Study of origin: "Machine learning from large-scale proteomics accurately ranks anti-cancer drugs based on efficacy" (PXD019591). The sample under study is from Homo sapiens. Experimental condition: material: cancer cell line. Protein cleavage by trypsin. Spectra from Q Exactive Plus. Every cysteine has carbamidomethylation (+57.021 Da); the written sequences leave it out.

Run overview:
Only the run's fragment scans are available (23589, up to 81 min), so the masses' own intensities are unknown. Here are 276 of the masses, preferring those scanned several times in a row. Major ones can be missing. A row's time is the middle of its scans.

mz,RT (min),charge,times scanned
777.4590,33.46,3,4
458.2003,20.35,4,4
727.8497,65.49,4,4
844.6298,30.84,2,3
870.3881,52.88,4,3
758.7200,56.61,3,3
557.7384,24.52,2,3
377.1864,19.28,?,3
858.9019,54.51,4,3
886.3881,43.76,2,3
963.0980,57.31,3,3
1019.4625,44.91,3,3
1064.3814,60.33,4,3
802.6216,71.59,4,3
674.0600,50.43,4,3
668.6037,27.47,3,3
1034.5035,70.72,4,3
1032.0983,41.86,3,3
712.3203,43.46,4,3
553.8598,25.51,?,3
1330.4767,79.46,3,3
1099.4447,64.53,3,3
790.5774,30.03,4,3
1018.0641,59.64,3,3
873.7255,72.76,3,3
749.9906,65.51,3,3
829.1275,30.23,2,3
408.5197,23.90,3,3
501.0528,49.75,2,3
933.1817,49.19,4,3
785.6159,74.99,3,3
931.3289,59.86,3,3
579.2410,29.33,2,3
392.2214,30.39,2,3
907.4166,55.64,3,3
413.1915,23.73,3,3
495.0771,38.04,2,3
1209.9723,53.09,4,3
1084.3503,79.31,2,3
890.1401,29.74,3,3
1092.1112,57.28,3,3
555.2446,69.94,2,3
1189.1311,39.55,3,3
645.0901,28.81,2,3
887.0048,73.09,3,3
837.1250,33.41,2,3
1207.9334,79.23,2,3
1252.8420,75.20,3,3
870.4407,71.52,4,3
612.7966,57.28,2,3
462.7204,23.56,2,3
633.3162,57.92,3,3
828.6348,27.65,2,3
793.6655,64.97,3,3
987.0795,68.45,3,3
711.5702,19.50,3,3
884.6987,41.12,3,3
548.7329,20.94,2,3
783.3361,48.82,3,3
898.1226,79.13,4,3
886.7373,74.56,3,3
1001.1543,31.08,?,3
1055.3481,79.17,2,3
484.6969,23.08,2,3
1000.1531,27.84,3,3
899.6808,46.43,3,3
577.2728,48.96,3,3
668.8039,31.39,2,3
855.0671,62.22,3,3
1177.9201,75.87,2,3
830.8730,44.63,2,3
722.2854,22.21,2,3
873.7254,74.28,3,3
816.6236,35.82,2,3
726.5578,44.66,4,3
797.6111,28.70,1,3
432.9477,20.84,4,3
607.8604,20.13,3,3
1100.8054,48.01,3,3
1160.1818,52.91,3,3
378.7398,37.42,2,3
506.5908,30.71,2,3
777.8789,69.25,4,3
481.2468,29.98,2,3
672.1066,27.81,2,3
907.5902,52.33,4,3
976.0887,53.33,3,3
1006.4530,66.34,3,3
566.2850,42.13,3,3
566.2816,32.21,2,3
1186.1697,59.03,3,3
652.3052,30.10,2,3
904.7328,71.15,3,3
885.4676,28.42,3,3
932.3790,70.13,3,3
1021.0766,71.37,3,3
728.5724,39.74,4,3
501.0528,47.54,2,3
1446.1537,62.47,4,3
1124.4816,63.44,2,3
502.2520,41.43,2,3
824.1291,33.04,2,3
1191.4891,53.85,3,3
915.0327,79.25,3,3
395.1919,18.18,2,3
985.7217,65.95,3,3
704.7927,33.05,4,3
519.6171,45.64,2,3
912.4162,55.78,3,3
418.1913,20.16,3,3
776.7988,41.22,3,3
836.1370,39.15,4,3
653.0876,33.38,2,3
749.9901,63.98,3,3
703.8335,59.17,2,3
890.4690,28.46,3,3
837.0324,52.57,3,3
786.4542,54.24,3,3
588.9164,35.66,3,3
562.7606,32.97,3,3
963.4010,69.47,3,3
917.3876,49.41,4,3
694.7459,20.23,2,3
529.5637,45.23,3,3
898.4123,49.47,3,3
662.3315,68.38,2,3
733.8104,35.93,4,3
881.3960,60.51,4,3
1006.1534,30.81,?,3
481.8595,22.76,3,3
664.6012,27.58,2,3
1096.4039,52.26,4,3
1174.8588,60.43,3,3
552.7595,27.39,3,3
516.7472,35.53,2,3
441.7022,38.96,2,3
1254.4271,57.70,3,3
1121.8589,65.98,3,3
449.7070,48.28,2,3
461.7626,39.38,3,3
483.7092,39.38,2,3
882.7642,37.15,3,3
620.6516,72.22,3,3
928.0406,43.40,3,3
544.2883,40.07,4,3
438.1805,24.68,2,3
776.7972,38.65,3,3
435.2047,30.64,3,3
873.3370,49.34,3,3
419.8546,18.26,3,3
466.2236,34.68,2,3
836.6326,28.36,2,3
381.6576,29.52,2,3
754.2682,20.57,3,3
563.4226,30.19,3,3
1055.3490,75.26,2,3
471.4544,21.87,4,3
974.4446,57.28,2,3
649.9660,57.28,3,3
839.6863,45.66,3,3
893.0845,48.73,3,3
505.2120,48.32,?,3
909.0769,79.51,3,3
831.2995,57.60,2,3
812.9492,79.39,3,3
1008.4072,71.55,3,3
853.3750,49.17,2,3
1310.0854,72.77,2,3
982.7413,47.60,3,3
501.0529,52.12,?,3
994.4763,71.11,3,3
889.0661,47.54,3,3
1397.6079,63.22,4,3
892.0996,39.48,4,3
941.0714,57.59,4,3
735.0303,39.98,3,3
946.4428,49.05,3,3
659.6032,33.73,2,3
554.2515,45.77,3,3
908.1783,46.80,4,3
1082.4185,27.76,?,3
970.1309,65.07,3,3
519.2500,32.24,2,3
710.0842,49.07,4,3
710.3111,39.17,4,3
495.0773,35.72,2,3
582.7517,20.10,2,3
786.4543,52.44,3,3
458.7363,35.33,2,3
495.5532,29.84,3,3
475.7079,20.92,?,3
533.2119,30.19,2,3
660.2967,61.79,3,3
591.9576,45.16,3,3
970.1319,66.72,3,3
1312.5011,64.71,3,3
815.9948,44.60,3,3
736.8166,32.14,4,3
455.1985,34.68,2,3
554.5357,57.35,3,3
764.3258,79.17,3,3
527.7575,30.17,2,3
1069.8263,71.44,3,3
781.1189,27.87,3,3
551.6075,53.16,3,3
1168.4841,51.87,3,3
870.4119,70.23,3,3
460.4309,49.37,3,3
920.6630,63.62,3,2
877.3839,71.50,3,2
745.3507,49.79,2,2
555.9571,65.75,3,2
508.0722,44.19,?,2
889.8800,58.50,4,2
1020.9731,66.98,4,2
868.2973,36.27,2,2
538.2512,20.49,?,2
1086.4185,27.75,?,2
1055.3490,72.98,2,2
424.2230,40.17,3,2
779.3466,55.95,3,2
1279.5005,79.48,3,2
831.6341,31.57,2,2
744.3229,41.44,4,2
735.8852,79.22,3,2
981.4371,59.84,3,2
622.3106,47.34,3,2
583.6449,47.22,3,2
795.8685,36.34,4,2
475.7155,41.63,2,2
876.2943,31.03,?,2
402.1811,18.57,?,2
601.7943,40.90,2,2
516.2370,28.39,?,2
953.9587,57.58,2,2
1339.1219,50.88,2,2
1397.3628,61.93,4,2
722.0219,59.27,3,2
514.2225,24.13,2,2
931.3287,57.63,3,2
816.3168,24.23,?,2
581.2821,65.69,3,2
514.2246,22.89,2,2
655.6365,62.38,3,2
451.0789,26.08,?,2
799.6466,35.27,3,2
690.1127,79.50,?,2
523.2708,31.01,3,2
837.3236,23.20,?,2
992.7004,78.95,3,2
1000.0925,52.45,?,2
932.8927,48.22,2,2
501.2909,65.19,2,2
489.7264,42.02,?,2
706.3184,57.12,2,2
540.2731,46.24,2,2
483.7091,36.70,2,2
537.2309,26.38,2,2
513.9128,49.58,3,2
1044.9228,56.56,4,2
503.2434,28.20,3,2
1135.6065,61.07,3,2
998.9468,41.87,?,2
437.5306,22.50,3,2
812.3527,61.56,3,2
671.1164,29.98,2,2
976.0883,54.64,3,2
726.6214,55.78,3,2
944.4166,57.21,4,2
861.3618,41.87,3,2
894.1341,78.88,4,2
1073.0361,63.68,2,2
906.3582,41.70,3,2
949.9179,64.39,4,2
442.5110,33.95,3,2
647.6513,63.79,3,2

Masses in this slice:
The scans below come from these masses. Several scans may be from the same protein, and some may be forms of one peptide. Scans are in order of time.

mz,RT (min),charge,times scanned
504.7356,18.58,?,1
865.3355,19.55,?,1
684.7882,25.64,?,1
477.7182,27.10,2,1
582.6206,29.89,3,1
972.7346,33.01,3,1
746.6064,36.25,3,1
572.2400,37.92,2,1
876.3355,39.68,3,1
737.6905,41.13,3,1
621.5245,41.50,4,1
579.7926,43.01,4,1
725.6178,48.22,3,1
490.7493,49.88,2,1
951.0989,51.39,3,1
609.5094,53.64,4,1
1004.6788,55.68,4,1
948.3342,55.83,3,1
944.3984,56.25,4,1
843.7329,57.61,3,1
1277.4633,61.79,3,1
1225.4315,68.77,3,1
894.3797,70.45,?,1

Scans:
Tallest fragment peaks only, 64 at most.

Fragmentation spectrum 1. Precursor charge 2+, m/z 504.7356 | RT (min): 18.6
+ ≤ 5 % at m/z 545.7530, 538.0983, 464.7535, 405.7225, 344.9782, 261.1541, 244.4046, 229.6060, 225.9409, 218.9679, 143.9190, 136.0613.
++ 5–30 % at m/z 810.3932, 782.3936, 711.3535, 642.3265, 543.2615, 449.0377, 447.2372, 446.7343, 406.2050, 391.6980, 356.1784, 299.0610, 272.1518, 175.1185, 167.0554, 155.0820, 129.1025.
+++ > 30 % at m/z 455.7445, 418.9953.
Interpreted peaks: 455.74 is precursor-98(2+) | 356.18 is y7-98(2+) | 711.35 is y7-98 | 543.26 is y5 | 782.39 is y8-98 | 642.33 is y6 | 391.70 is y8-98(2+) | 406.21 is y4 | 175.12 is y1
Hits:
  KAS[Phospho]VHSSGR, secure
Protein: FACT complex subunit SPT16 (SUPT16H, Q9Y5B9)

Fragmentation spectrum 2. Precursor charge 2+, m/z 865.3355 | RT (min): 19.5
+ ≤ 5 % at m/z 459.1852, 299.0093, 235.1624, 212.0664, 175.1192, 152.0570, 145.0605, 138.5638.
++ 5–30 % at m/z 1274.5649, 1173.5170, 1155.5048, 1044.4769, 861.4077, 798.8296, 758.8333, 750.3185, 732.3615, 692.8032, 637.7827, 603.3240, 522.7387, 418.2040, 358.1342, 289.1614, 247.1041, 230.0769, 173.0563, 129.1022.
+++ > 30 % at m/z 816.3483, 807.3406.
Interpreted peaks: 816.35 is precursor-98(2+) | 1173.52 is y10-98 | 637.78 is y11-98(2+) | 758.83 is y14-98(2+) | 603.32 is y5 | 1274.56 is y11-98 | 289.16 is y2 | 1044.48 is y9-98 | 418.20 is y3 | 732.36 is y6 | 861.41 is y7 | 798.83 is y14-18(2+) | 230.08 is b3 | 358.13 is b4 | 173.06 is b2 | 522.74 is y9-98(2+) | 459.19 is b5 | 212.07 is b3-18 | 175.12 is y1 | 145.06 is a2
Hits:
  DGGQTES[Phospho]NEEGKENR, secure
Protein: Ubiquitin-associated protein 2-like (UBAP2L, Q14157)

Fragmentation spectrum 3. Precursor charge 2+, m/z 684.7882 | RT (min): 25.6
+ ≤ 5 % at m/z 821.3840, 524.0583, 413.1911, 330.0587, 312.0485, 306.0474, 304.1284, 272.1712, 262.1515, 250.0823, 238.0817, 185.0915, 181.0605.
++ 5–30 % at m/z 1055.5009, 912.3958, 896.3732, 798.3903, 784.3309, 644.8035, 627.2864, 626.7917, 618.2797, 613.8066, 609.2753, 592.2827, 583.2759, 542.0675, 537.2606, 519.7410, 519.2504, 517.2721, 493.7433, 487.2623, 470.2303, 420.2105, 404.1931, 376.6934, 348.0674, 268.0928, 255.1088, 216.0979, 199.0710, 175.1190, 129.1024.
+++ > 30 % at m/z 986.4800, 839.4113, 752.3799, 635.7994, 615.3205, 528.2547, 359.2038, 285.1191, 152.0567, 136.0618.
Interpreted peaks: 528.25 is y9-98(2+) | 635.80 is precursor-98(2+) | 986.48 is y8 | 359.20 is y3 | 839.41 is y7 | 615.32 is y5 | 285.12 is b3-98 | 752.38 is y6 | 1055.50 is y9-98 | 487.26 is y4 | 376.69 is y6(2+) | 175.12 is y1 | 912.40 is b8-98 | 493.74 is y8(2+) | 216.10 is b2 | 784.33 is b7-98 | 420.21 is y7(2+) | 592.28 is y10-98(2+) | 199.07 is b2-17 | 262.15 is y2 | 185.09 is int(PS)
Hits:
  SQS[Phospho]FSHQQPSR, secure
Protein: Trafficking protein particle complex subunit 14 (TRAPPC14, Q8WVR3)

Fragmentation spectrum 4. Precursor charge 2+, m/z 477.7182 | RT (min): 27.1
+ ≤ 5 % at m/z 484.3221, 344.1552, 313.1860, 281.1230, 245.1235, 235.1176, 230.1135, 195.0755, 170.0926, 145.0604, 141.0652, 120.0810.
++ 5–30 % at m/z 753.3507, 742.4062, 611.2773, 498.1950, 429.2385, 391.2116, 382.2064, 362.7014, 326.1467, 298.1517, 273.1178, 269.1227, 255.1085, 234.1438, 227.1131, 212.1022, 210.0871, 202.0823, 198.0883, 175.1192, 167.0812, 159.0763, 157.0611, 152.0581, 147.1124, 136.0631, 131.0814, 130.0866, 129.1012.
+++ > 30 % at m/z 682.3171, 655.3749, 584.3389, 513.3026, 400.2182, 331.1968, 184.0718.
Interpreted peaks: 584.34 is y6-98 | 513.30 is y5-98 | 331.20 is y3 | 655.37 is y7-98 | 682.32 is y6 | 400.22 is y4-98 | 184.07 is b3-18 | 255.11 is b4-18 | 129.10 is y1-18 | 131.08 is int(SA-28) | 202.08 is b3 | 212.10 is int(SAA-18) | 611.28 is y5 | 159.08 is int(SA) | 753.35 is y7 | 147.11 is y1 | 498.20 is y4 | 326.15 is b5-18 | 234.14 is y2 | 742.41 is y8-98 | 130.09 is y1-17 | 273.12 is b4 | 245.12 is a4 | 141.07 is int(SA-18) | 313.19 is y3-18 | 344.16 is b5 | 145.06 is int(GS) | 230.11 is int(SAA)
Hits:
  GGSAALS[Phospho]PSK, secure
Protein: Histone H1.10 (H1-10, Q92522)

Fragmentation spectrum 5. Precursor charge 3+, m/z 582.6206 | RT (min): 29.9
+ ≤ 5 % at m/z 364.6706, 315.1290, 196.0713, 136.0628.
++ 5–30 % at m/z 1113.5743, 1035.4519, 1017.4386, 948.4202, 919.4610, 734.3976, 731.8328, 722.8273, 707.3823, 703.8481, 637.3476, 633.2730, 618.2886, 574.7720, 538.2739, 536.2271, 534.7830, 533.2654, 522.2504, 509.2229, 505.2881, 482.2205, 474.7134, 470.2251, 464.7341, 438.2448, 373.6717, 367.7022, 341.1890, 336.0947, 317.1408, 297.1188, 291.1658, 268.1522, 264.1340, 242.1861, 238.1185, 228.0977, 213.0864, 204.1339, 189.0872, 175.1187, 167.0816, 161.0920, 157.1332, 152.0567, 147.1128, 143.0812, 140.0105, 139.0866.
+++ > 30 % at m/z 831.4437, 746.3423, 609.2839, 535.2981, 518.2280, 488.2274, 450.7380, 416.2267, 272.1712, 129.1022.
Interpreted peaks: 272.17 is y2 | 535.30 is y5-98 | 633.27 is y5 | 919.46 is y9-98 | 317.14 is y5(2+) | 438.24 is y4-98 | 268.15 is y5-98(2+) | 482.22 is int(PDATP) | 1017.44 is y9 | 341.19 is y3-98 | 242.19 is b2 | 175.12 is y1 | 703.85 is y13-98(2+) | 707.38 is y7-98 | 536.23 is y4 | 470.23 is int(KEPD) | 509.22 is y9(2+) | 1113.57 is b10
Hits:
  LKTEKEPDATPPS[Phospho]PR, secure
Protein: DNA excision repair protein ERCC-5 (ERCC5, P28715)

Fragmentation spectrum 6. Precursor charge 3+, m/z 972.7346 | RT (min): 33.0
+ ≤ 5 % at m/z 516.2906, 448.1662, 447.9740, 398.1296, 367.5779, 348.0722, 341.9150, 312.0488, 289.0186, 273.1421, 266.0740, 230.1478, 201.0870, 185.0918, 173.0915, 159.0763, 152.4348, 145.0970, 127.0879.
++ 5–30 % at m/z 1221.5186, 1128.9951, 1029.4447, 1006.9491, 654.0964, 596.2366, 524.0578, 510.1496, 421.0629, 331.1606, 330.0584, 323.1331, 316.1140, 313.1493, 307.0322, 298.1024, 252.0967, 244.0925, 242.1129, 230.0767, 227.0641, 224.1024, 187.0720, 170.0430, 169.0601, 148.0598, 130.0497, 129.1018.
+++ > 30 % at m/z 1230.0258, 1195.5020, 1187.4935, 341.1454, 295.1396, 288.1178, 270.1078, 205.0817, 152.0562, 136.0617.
Interpreted peaks: 270.11 is b3-18 | 341.15 is b4-18 | 288.12 is b3 | 1187.49 is y21(2+) | 205.08 is y2 | 187.07 is b2 | 148.06 is y1 | 169.06 is b2-18 | 130.05 is y1-18 | 316.11 is y3-18 | 448.17 is y4 | 159.08 is a2
Hits:
  EGTAPSENGETKAEEAQKTES[Phospho]VDNEGE, outside chance
  EGTAPSENGETKAEEAQKT[Phospho]ESVDNEGE, outside chance
  EGTAPS[Phospho]ENGETKAEEAQKTESVDNEGE, outside chance
  EGTAPSENGET[Phospho]KAEEAQKTESVDNEGE, outside chance
The fragments leave the site open.
Protein: High mobility group nucleosome-binding domain-containing protein 3 (HMGN3, Q15651), if the peptide is right

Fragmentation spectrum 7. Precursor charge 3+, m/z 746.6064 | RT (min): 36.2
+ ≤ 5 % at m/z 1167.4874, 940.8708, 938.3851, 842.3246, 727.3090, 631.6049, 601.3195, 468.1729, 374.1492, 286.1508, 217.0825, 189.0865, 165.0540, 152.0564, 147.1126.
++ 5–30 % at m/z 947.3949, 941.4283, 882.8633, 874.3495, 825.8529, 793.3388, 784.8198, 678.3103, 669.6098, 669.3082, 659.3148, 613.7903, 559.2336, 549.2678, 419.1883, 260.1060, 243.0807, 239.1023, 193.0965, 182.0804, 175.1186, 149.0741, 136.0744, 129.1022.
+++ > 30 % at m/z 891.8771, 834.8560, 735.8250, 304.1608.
Interpreted peaks: 304.16 is y2 | 735.83 is y12-98(2+) | 793.34 is y13-98(2+) | 678.31 is y11-98(2+) | 260.11 is b2 | 613.79 is y10-98(2+) | 243.08 is b2-17 | 941.43 is y8-98 | 175.12 is y1 | 419.19 is y3 | 549.27 is y9-98(2+) | 784.82 is y12(2+) | 842.32 is y13(2+) | 940.87 is y15-98(2+) | 286.15 is y2-18 | 374.15 is b3
Hits:
  MQNT[Phospho]DDEERPQLS[Phospho]DDER, secure
Protein: RNA polymerase-associated protein LEO1 (LEO1, Q8WVC0)

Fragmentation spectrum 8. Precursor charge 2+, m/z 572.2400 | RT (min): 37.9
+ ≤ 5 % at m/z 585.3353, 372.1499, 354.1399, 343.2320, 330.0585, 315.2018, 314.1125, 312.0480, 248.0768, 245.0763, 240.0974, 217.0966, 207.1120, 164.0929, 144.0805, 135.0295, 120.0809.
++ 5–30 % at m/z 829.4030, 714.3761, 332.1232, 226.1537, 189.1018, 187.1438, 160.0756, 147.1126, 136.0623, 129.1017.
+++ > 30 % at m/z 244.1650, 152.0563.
Interpreted peaks: 244.17 is y2 | 332.12 is b3-98 | 714.38 is y6 | 829.40 is y7 | 129.10 is y1-18 | 226.15 is y2-18 | 147.11 is y1 | 354.14 is int(EQN-18) | 372.15 is int(EQN) | 585.34 is y5 | 217.10 is b2-98 | 120.08 is F immonium | 343.23 is y3
Hits:
  S[Phospho]FDEQNVPK, secure
Protein: Supervillin (SVIL, O95425)

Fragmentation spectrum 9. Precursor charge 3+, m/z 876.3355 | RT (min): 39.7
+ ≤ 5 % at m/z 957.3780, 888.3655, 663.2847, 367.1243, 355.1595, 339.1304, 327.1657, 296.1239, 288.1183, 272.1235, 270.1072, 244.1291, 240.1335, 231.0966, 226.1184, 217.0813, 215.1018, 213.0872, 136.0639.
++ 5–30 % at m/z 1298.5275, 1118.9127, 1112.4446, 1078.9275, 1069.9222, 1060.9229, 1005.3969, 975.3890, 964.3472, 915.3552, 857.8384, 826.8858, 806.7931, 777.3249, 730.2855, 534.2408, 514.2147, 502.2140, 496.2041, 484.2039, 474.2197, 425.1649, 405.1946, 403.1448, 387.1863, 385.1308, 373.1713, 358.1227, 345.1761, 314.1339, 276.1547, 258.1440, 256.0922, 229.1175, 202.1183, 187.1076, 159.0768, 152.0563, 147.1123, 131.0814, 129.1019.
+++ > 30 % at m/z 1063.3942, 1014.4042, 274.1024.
Interpreted peaks: 1014.40 is y17-98(2+) | 274.10 is b3 | 1063.39 is y17(2+) | 345.18 is a4 | 1112.44 is y9-98 | 159.08 is b2 | 187.11 is int(DV-28) | 1298.53 is y10-98 | 502.21 is b5 | 975.39 is y8-98 | 1118.91 is y18-18(2+) | 373.17 is b4 | 857.84 is y14-98(2+) | 915.36 is y15-98(2+) | 484.20 is b5-18 | 514.21 is int(PTDAE) | 1078.93 is y18-98(2+) | 129.10 is y1-18 | 229.12 is int(VE) | 777.32 is y6 | 276.15 is y2 | 387.19 is y3-18 | 258.14 is y2-18 | 314.13 is int(PTD) | 403.14 is int(DAES) | 534.24 is y4 | 256.09 is b3-18 | 964.35 is y15(2+) | 474.22 is a5 | 131.08 is a2 | 147.11 is y1 | 405.19 is y3 | 806.79 is y12(2+) | 355.16 is b4-18 | 215.10 is int(DV) | 272.12 is int(GDV) | 296.12 is int(PTD-18) | 888.37 is y7-18 | 663.28 is y5 | 217.08 is int(TD) | 270.11 is int(TDA-18) | 288.12 is int(TDA)
Hits:
  TGDVEPTDAESEWHS[Phospho]ENEEEEK, secure
Protein: Nucleosome assembly protein 1-like 4 (NAP1L4, Q99733)

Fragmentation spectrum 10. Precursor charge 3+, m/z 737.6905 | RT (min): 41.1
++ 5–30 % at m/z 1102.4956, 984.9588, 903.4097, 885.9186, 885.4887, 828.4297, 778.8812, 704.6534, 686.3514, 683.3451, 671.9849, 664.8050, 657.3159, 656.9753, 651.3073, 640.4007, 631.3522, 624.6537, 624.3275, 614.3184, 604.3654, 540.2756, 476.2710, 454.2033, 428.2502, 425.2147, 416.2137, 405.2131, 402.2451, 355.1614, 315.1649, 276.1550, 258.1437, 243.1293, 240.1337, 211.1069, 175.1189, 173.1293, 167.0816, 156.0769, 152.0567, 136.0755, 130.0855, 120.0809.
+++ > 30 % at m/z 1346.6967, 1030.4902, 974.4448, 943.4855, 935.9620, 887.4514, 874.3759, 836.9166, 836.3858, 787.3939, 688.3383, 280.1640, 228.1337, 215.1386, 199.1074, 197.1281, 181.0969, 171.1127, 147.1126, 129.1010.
Interpreted peaks: 215.14 is a2 | 787.39 is y14-98(2+) | 129.10 is y1-18 | 836.39 is y14(2+) | 887.45 is y16-98(2+) | 147.11 is y1 | 476.27 is y4 | 130.09 is y1-17 | 276.16 is y2 | 258.14 is y2-18 | 903.41 is b16-17(2+) | 885.92 is y15(2+) | 604.37 is y5 | 657.32 is y17(3+) isotope | 984.96 is y17(2+) | 686.35 is y12-98(2+) | 656.98 is y17(3+) | 416.21 is int(VTTN) | 315.16 is int(TNV)
Hits:
  ELPTVTTNVQNS[Phospho]QDKSIEK, probable
Protein: RAD51-associated protein 1 (RAD51AP1, Q96B01)

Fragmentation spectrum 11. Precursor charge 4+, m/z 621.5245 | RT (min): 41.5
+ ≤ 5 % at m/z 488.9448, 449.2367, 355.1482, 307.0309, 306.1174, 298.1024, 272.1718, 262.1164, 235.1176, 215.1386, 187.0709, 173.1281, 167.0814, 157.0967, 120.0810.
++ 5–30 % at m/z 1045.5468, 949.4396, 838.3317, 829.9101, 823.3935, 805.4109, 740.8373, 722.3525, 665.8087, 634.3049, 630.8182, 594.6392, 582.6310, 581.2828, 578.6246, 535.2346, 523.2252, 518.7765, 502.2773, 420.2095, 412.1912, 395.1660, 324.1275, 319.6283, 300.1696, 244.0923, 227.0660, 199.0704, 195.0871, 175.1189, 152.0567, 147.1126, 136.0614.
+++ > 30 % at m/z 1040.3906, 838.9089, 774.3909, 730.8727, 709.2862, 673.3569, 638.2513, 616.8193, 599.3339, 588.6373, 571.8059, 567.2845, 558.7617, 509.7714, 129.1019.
Interpreted peaks: 599.33 is y5 | 774.39 is y14-98(2+) | 638.25 is b6 | 673.36 is y12-98(2+) | 509.77 is y9-98(2+) | 616.82 is y11-98(2+) | 709.29 is b7 | 567.28 is y10-98(2+) | 558.76 is y9(2+) | 838.91 is y15-98(2+) | 1040.39 is b10 | 730.87 is y13-98(2+) | 395.17 is b4 | 175.12 is y1 | 523.23 is b5 | 665.81 is y11(2+) | 319.63 is b6(2+) | 838.33 is b8 | 722.35 is y12(2+) | 195.09 is b2 | 324.13 is b3 | 805.41 is y7-98 | 300.17 is y5(2+) | 244.09 is int(QD) | 502.28 is y4 | 306.12 is b3-18 | 355.15 is b7(2+) | 262.12 is b5(2+) | 187.07 is int(GE)
Hits:
  HGEAQDAESDLVDGRHS[Phospho]PPMVR, secure
Protein: Phosphoribosyl pyrophosphate synthase-associated protein 2 (PRPSAP2, O60256)

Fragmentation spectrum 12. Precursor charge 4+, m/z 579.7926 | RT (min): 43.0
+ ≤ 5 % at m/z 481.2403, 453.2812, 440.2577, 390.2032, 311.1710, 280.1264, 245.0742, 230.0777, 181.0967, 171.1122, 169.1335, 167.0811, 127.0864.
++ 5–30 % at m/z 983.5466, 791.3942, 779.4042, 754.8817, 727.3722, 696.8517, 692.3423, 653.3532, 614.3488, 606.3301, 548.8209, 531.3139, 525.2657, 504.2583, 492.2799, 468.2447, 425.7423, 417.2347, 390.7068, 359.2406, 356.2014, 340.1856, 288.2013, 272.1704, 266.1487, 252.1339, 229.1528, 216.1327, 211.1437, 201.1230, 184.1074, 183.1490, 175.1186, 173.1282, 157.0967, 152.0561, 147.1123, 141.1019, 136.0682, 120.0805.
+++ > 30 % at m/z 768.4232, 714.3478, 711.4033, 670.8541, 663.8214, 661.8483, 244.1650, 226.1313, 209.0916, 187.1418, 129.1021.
Interpreted peaks: 129.10 is y1-18 | 244.17 is y2 | 768.42 is y8 | 670.85 is y13(2+) | 711.40 is y7 | 661.85 is y13-18(2+) | 606.33 is y12(2+) | 614.35 is y6 | 548.82 is y11(2+) | 340.19 is int(PLE) | 779.40 is b7-98 | 147.11 is y1 | 468.24 is int(PLEQ) | 252.13 is int(GPP) | 983.55 is y10 | 492.28 is y10(2+) | 504.26 is b9-98(2+) | 356.20 is y7(2+) | 390.20 is b7-98(2+) | 453.28 is b4
Hits:
  NKPLEQS[Phospho]VEDLSKGPPSSVPK, secure
Protein: Isoform 2 of Formin-like protein 1 (FMNL1, O95466-2) (or a close relative)

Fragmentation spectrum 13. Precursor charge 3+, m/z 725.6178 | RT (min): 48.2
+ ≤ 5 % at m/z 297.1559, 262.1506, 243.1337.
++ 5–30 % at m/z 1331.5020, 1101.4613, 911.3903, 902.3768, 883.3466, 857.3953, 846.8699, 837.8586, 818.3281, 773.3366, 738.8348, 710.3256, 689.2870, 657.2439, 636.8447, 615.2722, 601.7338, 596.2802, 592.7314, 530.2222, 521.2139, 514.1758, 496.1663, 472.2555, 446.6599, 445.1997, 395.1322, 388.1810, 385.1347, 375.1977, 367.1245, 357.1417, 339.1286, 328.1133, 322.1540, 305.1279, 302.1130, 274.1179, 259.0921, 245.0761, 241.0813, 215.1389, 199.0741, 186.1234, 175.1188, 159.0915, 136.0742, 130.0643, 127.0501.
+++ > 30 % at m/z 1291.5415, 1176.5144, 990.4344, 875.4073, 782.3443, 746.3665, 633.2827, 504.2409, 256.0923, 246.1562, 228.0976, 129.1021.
Interpreted peaks: 633.28 is y5 | 746.37 is y6 | 990.43 is y8 | 504.24 is y4 | 875.41 is y7 | 246.16 is y2 | 256.09 is b3-98 | 1291.54 is y10 | 1176.51 is y9 | 782.34 is y13(2+) | 385.13 is b4-98 | 159.09 is W immonium | 837.86 is y14-18(2+) | 175.12 is y1 | 738.83 is y12(2+) | 902.38 is y15-18(2+) | 375.20 is y3 | 846.87 is y14(2+) | 857.40 is y7-18 | 601.73 is b11-98(2+) | 615.27 is y5-18 | 911.39 is y15(2+) | 241.08 is int(EE-18) | 710.33 is y11(2+) | 514.18 is b5-98 | 259.09 is int(EE) | 773.34 is y13-18(2+) | 186.12 is int(GK) | 1331.50 is b12-98 | 215.14 is int(EL-28) | 388.18 is int(SGKD) | 127.05 is b2-98 | 245.08 is int(DE) | 302.11 is int(DW) | 274.12 is int(DW-28) | 243.13 is int(EL)
Hits:
  GS[Phospho]EEESGKDWDELEEEAR, secure
Protein: FACT complex subunit SPT16 (SUPT16H, Q9Y5B9)

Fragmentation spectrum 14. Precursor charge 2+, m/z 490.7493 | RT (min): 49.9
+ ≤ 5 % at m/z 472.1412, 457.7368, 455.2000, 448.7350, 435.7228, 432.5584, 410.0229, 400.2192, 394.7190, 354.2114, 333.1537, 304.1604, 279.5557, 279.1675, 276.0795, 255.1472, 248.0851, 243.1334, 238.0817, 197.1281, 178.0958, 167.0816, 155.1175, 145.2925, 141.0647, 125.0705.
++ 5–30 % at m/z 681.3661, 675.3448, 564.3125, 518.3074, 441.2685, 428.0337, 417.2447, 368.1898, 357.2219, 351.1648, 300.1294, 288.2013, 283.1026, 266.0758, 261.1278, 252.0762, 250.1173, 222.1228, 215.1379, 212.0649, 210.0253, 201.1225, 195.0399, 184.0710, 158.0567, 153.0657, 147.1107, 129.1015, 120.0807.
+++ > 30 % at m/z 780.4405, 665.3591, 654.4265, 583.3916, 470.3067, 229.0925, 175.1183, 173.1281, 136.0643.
Interpreted peaks: 470.31 is y4-98 | 583.39 is y5-98 | 654.43 is y6-98 | 229.09 is b2 | 175.12 is y1 | 681.37 is y5 | 300.13 is b3 | 212.06 is b2-17 | 357.22 is y3-98 | 283.10 is b3-17 | 368.19 is y6-17(2+) | 288.20 is y2 | 455.20 is y3
Hits:
  NNAIIS[Phospho]LR, secure
Protein: Zinc transporter ZIP10 (SLC39A10, Q9ULF5)

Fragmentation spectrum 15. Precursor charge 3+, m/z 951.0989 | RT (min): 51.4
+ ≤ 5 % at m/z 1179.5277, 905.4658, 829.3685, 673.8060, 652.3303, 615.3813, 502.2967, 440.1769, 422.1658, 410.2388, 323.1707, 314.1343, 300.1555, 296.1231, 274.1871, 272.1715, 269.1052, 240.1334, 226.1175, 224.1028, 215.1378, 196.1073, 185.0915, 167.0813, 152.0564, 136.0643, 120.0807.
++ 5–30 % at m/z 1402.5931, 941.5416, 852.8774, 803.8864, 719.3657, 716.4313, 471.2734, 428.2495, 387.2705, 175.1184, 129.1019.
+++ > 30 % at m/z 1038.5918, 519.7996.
Interpreted peaks: 519.80 is y9(2+) | 1038.59 is y9 | 471.27 is y8(2+) | 941.54 is y8 | 716.43 is y6 | 387.27 is y3 | 175.12 is y1 | 1402.59 is b13-98 | 502.30 is y4 | 167.08 is int(PS-18) | 226.12 is int(PQ) | 652.33 is int(PPQTLD) | 615.38 is y5 | 829.37 is b7 | 296.12 is int(PSE-18) | 314.13 is int(PSE) | 323.17 is int(PPQ) | 274.19 is y2 | 215.14 is int(TL) | 185.09 is int(PS)
Hits:
  KVDENENCSSLGS[Phospho]PSEPPQTLDLVR, favoured
  KVDENENCSS[Phospho]LGSPSEPPQTLDLVR, outside chance
  KVDENENCS[Phospho]SLGSPSEPPQTLDLVR, outside chance
The fragments leave the site open.
Protein: Regulation of nuclear pre-mRNA domain-containing protein 1A (RPRD1A, Q96P16)

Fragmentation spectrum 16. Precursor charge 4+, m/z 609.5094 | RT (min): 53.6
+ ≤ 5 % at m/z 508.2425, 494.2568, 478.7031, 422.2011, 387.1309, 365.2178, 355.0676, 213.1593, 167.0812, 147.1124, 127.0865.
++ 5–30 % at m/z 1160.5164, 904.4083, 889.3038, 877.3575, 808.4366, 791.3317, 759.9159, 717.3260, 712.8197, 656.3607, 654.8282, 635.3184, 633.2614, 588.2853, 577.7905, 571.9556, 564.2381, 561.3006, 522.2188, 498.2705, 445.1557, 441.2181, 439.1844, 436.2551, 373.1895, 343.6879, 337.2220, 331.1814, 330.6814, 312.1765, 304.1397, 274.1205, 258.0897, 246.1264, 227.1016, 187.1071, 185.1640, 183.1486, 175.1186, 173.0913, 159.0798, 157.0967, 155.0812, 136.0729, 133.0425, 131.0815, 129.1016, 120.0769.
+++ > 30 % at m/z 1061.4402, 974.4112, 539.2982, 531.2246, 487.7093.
Interpreted peaks: 487.71 is y7(2+) | 974.41 is y7 | 531.22 is y8(2+) | 1061.44 is y8 | 877.36 is y6 | 717.33 is y5 | 133.04 is C(cam) immonium | 312.18 is y2 | 791.33 is b8-98 | 246.13 is int(LC-28) | 889.30 is b8 | 904.41 is b9-98 | 175.12 is y1 | 588.29 is y4 | 564.24 is int(PHDVD) | 274.12 is int(LC) | 131.08 is a2 | 441.22 is y3 | 185.16 is int(LV-28) | 522.22 is y8-18(2+) | 187.11 is int(VS) | 439.18 is y6(2+) | 1160.52 is y9 | 258.09 is int(PC) | 373.19 is int(CLV) | 445.16 is b8(2+) | 478.70 is y7-18(2+) | 387.13 is int(PCE) | 213.16 is int(LV)
Hits:
  SAS[Phospho]PHDVDLCLVSPCEFEHR, probable
  S[Phospho]ASPHDVDLCLVSPCEFEHR, outside chance
The fragments leave the site open.
Protein: Microtubule-associated protein 1S (MAP1S, Q66K74)

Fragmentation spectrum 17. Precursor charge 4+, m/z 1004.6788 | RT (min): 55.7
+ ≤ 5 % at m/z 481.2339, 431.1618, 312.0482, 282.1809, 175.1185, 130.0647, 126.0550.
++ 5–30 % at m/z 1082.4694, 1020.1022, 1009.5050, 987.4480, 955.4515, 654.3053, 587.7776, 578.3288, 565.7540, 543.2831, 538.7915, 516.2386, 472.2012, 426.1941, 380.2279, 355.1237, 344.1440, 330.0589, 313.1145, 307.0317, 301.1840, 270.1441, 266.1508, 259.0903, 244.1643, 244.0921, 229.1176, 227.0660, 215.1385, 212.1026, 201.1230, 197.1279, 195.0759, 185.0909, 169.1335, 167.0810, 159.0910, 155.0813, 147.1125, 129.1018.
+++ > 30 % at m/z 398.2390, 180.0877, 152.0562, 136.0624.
Interpreted peaks: 398.24 is y4 | 587.78 is y11(2+) | 229.12 is b2 | 129.10 is y1-18 | 201.12 is a2 | 159.09 is W immonium | 955.45 is b8 | 380.23 is y4-18 | 301.18 is y3 | 344.14 is b3 | 538.79 is y11-98(2+) | 578.33 is y6-98 | 654.31 is b6-18 | 147.11 is y1 | 472.20 is b4 | 431.16 is int(PSMD)
Hits:
  VEDQSIWPSMDDDEEESGAKVDS[Phospho]PLPSDKAPT[Phospho]PPGK with an M+2 precursor, outside chance
  VEDQSIWPS[Phospho]MDDDEEESGAKVDSPLPSDKAPT[Phospho]PPGK with an M+2 precursor, outside chance
  VEDQS[Phospho]IWPSMDDDEEESGAKVDSPLPSDKAPT[Phospho]PPGK with an M+2 precursor, outside chance
  VEDQSIWPSMDDDEEES[Phospho]GAKVDSPLPSDKAPT[Phospho]PPGK with an M+2 precursor, outside chance
The fragments leave the site open.
Protein: Transmembrane protein 115 (TMEM115, Q12893), if the peptide is right

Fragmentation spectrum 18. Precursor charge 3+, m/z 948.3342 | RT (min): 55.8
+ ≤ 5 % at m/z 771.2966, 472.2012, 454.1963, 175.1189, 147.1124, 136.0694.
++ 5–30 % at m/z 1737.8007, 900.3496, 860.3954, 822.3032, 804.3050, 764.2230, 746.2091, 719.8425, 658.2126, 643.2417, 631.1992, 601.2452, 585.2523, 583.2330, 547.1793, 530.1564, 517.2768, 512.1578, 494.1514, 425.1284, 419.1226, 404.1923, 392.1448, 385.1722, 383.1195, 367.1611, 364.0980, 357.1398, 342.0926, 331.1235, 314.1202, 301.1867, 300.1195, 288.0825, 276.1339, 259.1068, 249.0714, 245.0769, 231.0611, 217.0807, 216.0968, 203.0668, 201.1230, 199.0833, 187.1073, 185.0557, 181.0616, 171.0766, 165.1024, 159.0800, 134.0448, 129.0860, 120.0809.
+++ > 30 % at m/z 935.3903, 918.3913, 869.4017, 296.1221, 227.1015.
Interpreted peaks: 935.39 is b8 | 231.06 is y2-18 | 249.07 is y2 | 120.08 is F immonium | 276.13 is b2 | 134.04 is y1 | 404.19 is b3 | 822.30 is b7 | 364.10 is y3 | 259.11 is b2-17 | 385.17 is int(PESA) | 764.22 is y7-98 | 601.25 is int(PESASE) | 419.12 is int(MGDD) | 288.08 is int(GDD) | 472.20 is int(PESAS)
Hits:
  FQQMGDDLPESASESTEES[Phospho]DSEDDD, outside chance
  FQQMGDDLPESASESTEESDS[Phospho]EDDD, outside chance
  FQQMGDDLPESASES[Phospho]TEESDSEDDD, outside chance
  FQQMGDDLPESAS[Phospho]ESTEESDSEDDD, outside chance
The fragments leave the site open.
Protein: mRNA turnover protein 4 homolog (MRTO4, Q9UKD2), if the peptide is right

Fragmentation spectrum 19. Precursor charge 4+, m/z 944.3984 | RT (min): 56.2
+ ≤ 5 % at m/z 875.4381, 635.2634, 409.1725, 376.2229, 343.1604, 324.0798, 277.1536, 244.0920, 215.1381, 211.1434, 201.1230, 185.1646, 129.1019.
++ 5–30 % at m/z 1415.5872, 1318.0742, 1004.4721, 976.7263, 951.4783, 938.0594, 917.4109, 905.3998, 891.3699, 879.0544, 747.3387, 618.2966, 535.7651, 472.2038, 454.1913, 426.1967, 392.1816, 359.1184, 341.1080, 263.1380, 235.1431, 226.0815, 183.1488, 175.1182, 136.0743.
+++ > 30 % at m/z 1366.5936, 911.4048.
Interpreted peaks: 341.11 is b3-18 | 976.73 is y22(3+) | 359.12 is b3 | 454.19 is b4-18 | 1415.59 is y22-98(2+) | 226.08 is b2-18 | 136.07 is Y immonium | 1004.47 is y7 | 747.34 is y5 | 175.12 is y1 | 472.20 is b4 | 618.30 is y4 | 392.18 is int(DLY) | 343.16 is int(NDL) | 875.44 is y6 | 376.22 is int(LYV) | 635.26 is b5 | 244.09 is b2
Hits:
  ENDLYVLPPLQEEEKHS[Phospho]S[Phospho]EEEDEKEWQER, probable
Protein: DNA excision repair protein ERCC-5 (ERCC5, P28715)

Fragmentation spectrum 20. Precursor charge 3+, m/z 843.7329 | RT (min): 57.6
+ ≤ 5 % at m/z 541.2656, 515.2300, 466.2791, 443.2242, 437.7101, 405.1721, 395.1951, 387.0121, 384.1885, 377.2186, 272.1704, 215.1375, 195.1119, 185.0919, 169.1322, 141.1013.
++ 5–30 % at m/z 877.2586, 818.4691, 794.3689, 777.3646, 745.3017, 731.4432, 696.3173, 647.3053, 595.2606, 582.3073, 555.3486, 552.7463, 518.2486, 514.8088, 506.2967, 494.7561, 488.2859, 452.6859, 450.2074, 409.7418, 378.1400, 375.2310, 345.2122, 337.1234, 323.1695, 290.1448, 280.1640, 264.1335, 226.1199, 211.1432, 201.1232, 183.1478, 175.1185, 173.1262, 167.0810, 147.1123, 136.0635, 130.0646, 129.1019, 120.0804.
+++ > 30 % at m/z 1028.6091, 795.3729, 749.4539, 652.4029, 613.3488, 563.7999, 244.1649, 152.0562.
Interpreted peaks: 749.45 is y7 | 1028.61 is y10-98 | 795.37 is b8-98 | 652.40 is y6 | 563.80 is y10(2+) | 244.16 is y2 | 409.74 is y8-98(2+) | 129.10 is y1-18 | 378.14 is int(PLS[Phospho]) | 818.47 is y8-98 | 280.16 is b3-18 | 167.08 is int(SP-18) | 226.12 is int(PQ) | 183.15 is int(PL-28) | 555.35 is y5 | 731.44 is y7-18 | 211.14 is int(PL) | 201.12 is b2 | 120.08 is F immonium | 514.81 is y10-98(2+) | 173.13 is a2 | 506.30 is int(PPPLT) | 375.23 is y7(2+) | 147.11 is y1 | 323.17 is int(PPQ) | 582.31 is b5 | 345.21 is y3 | 215.14 is int(LT) | 185.09 is int(SP) | 466.28 is y9-98(2+) | 195.11 is int(PP)
Hits:
  LSPFHGSS[Phospho]PPQSTPLS[Phospho]PPPLTPK, uncertain
  LSPFHGS[Phospho]SPPQSTPLS[Phospho]PPPLTPK, outside chance
  LSPFHGSSPPQST[Phospho]PLS[Phospho]PPPLTPK, outside chance
  LSPFHGSSPPQS[Phospho]TPLS[Phospho]PPPLTPK, outside chance
The fragments leave the site open.
Protein: Dedicator of cytokinesis protein 5 (DOCK5, Q9H7D0)

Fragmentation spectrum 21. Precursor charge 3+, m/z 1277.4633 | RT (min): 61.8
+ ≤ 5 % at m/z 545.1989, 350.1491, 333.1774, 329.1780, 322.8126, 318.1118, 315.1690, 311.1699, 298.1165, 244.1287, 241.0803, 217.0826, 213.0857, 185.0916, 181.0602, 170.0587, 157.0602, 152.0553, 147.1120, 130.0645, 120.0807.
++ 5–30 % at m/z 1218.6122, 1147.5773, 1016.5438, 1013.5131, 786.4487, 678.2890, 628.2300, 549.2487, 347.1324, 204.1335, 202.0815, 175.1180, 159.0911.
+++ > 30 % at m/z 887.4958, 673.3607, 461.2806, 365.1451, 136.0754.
Interpreted peaks: 673.36 is y6 | 461.28 is y4 | 887.50 is y8 | 365.15 is b3 | 136.08 is Y immonium | 1016.54 is y9 | 159.09 is W immonium | 1147.58 is y10 | 786.45 is y7 | 175.12 is y1 | 1218.61 is y11 | 202.08 is b2 | 347.13 is b3-18 | 213.09 is int(PD) | 350.15 is int(YW) | 185.09 is int(PD-28) | 318.11 is int(ADM)
Hits:
  NSYWQCS[Phospho]ECDQAGSS[Phospho]DMEADMAMETLPDGTKR, outside chance
  NSYWQCS[Phospho]ECDQAGS[Phospho]SDMEADMAMETLPDGTKR, outside chance
  NSYWQCSECDQAGS[Phospho]S[Phospho]DMEADMAMETLPDGTKR, outside chance
The fragments leave the site open.
Protein: PHD finger protein 14 (PHF14, O94880)

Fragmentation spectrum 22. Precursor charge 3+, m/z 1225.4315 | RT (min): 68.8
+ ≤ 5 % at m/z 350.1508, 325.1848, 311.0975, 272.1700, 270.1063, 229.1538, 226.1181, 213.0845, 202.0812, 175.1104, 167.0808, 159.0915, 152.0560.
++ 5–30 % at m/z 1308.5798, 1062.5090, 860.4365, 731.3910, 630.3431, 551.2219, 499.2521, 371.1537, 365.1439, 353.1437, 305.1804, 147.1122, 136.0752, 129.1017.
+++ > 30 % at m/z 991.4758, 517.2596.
Interpreted peaks: 517.26 is y5 | 991.48 is y9 | 365.14 is b3 | 731.39 is y7 | 1062.51 is y10 | 860.44 is y8 | 305.18 is y3 | 136.08 is Y immonium | 630.34 is y6 | 499.25 is y5-18 | 1308.58 is y12 | 551.22 is b4 | 371.15 is int(PDGT) | 129.10 is y1-18 | 147.11 is y1 | 350.15 is int(YW) | 213.08 is int(PD) | 159.09 is W immonium | 202.08 is b2 | 270.11 is int(PDG)
Hits:
  NSYWQCS[Phospho]ECDQAGSS[Phospho]DMEADMAMETLPDGTK, outside chance
  NSYWQCS[Phospho]ECDQAGS[Phospho]SDMEADMAMETLPDGTK, outside chance
  NSYWQCSECDQAGS[Phospho]S[Phospho]DMEADMAMETLPDGTK, outside chance
The fragments leave the site open.
Protein: PHD finger protein 14 (PHF14, O94880)

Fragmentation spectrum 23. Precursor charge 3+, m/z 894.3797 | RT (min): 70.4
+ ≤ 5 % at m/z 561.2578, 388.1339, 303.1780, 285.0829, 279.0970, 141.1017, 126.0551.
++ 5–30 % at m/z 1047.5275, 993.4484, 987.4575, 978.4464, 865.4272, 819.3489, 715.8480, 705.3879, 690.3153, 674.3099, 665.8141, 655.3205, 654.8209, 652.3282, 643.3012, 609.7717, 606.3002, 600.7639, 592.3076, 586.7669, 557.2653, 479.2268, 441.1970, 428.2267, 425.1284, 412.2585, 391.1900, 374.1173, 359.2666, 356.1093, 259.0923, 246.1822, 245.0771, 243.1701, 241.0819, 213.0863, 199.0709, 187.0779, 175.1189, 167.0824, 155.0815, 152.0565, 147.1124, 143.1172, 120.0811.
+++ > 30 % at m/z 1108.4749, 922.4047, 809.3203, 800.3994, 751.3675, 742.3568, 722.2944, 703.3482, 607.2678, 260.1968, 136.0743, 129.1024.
Interpreted peaks: 809.32 is y7 | 607.27 is y5 | 922.40 is y8 | 722.29 is y6 | 136.07 is Y immonium | 1108.47 is y10 | 705.39 is b8-98 | 592.31 is b7-98 | 120.08 is F immonium | 993.45 is y9 | 175.12 is y1 | 391.19 is y3 | 356.11 is int(EDE-18) | 374.12 is int(EDE) | 479.23 is b6-98
Hits:
  GS[Phospho]PPASILSEDEFYDALSDSESER, outside chance
  GSPPASILSEDEFY[Phospho]DALSDSESER, outside chance
  GSPPAS[Phospho]ILSEDEFYDALSDSESER, outside chance
The fragments leave the site open.
Protein: Oxysterol-binding protein-related protein 1 (OSBPL1A, Q9BXW6)

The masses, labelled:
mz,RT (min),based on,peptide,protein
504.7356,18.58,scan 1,KAS[Phospho]VHSSGR,SUPT16H
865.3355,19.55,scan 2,DGGQTES[Phospho]NEEGKENR,UBAP2L
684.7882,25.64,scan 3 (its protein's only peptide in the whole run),SQS[Phospho]FSHQQPSR,TRAPPC14 (rests on one peptide)
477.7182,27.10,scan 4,GGSAALS[Phospho]PSK,H1-10
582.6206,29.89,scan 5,LKTEKEPDATPPS[Phospho]PR,ERCC5
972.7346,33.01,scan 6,EGTAPSENGETKAEEAQKTES[Phospho]VDNEGE (only a guess),"HMGN3, if the peptide is right"
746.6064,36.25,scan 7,MQNT[Phospho]DDEERPQLS[Phospho]DDER,LEO1
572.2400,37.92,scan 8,S[Phospho]FDEQNVPK,SVIL
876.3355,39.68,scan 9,TGDVEPTDAESEWHS[Phospho]ENEEEEK,NAP1L4
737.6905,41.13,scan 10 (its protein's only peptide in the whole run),ELPTVTTNVQNS[Phospho]QDKSIEK,RAD51AP1 (rests on one peptide)
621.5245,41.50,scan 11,HGEAQDAESDLVDGRHS[Phospho]PPMVR,PRPSAP2
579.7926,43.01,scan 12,NKPLEQS[Phospho]VEDLSKGPPSSVPK,FMNL1 (or a close relative)
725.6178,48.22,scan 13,GS[Phospho]EEESGKDWDELEEEAR,SUPT16H
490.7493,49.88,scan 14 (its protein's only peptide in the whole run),NNAIIS[Phospho]LR,SLC39A10 (rests on one peptide)
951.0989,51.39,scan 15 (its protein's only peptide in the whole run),KVDENENCSSLGS[Phospho]PSEPPQTLDLVR (site uncertain),RPRD1A (rests on one peptide)
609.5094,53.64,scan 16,SAS[Phospho]PHDVDLCLVSPCEFEHR (site uncertain),MAP1S
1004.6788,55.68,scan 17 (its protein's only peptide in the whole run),VEDQSIWPSMDDDEEESGAKVDS[Phospho]PLPSDKAPT[Phospho]PPGK with an M+2 precursor (only a guess),"TMEM115, if the peptide is right (rests on one peptide)"
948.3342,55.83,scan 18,FQQMGDDLPESASESTEES[Phospho]DSEDDD (only a guess),"MRTO4, if the peptide is right"
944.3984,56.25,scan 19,ENDLYVLPPLQEEEKHS[Phospho]S[Phospho]EEEDEKEWQER,ERCC5
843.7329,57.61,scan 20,LSPFHGSS[Phospho]PPQSTPLS[Phospho]PPPLTPK (site uncertain),DOCK5
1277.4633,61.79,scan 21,NSYWQCS[Phospho]ECDQAGSS[Phospho]DMEADMAMETLPDGTKR (site uncertain),PHF14
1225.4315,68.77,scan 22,NSYWQCS[Phospho]ECDQAGSS[Phospho]DMEADMAMETLPDGTK (site uncertain),PHF14
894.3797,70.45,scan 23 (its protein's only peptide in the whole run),GS[Phospho]PPASILSEDEFYDALSDSESER (site uncertain),OSBPL1A (rests on one peptide)

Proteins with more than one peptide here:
- Scans 1 and 13: 2 peptides of FACT complex subunit SPT16 (SUPT16H, Q9Y5B9). These scans cover residues 981-998 and 1021-1029 of its 1047 residues.
- Scans 5 and 19: 2 peptides of DNA excision repair protein ERCC-5 (ERCC5, P28715). These scans cover residues 140-168 and 329-343 of its 1186 residues.
- Scans 21 and 22: 2 peptides of PHD finger protein 14 (PHF14, O94880). These scans cover residues 768-799 of its 948 residues.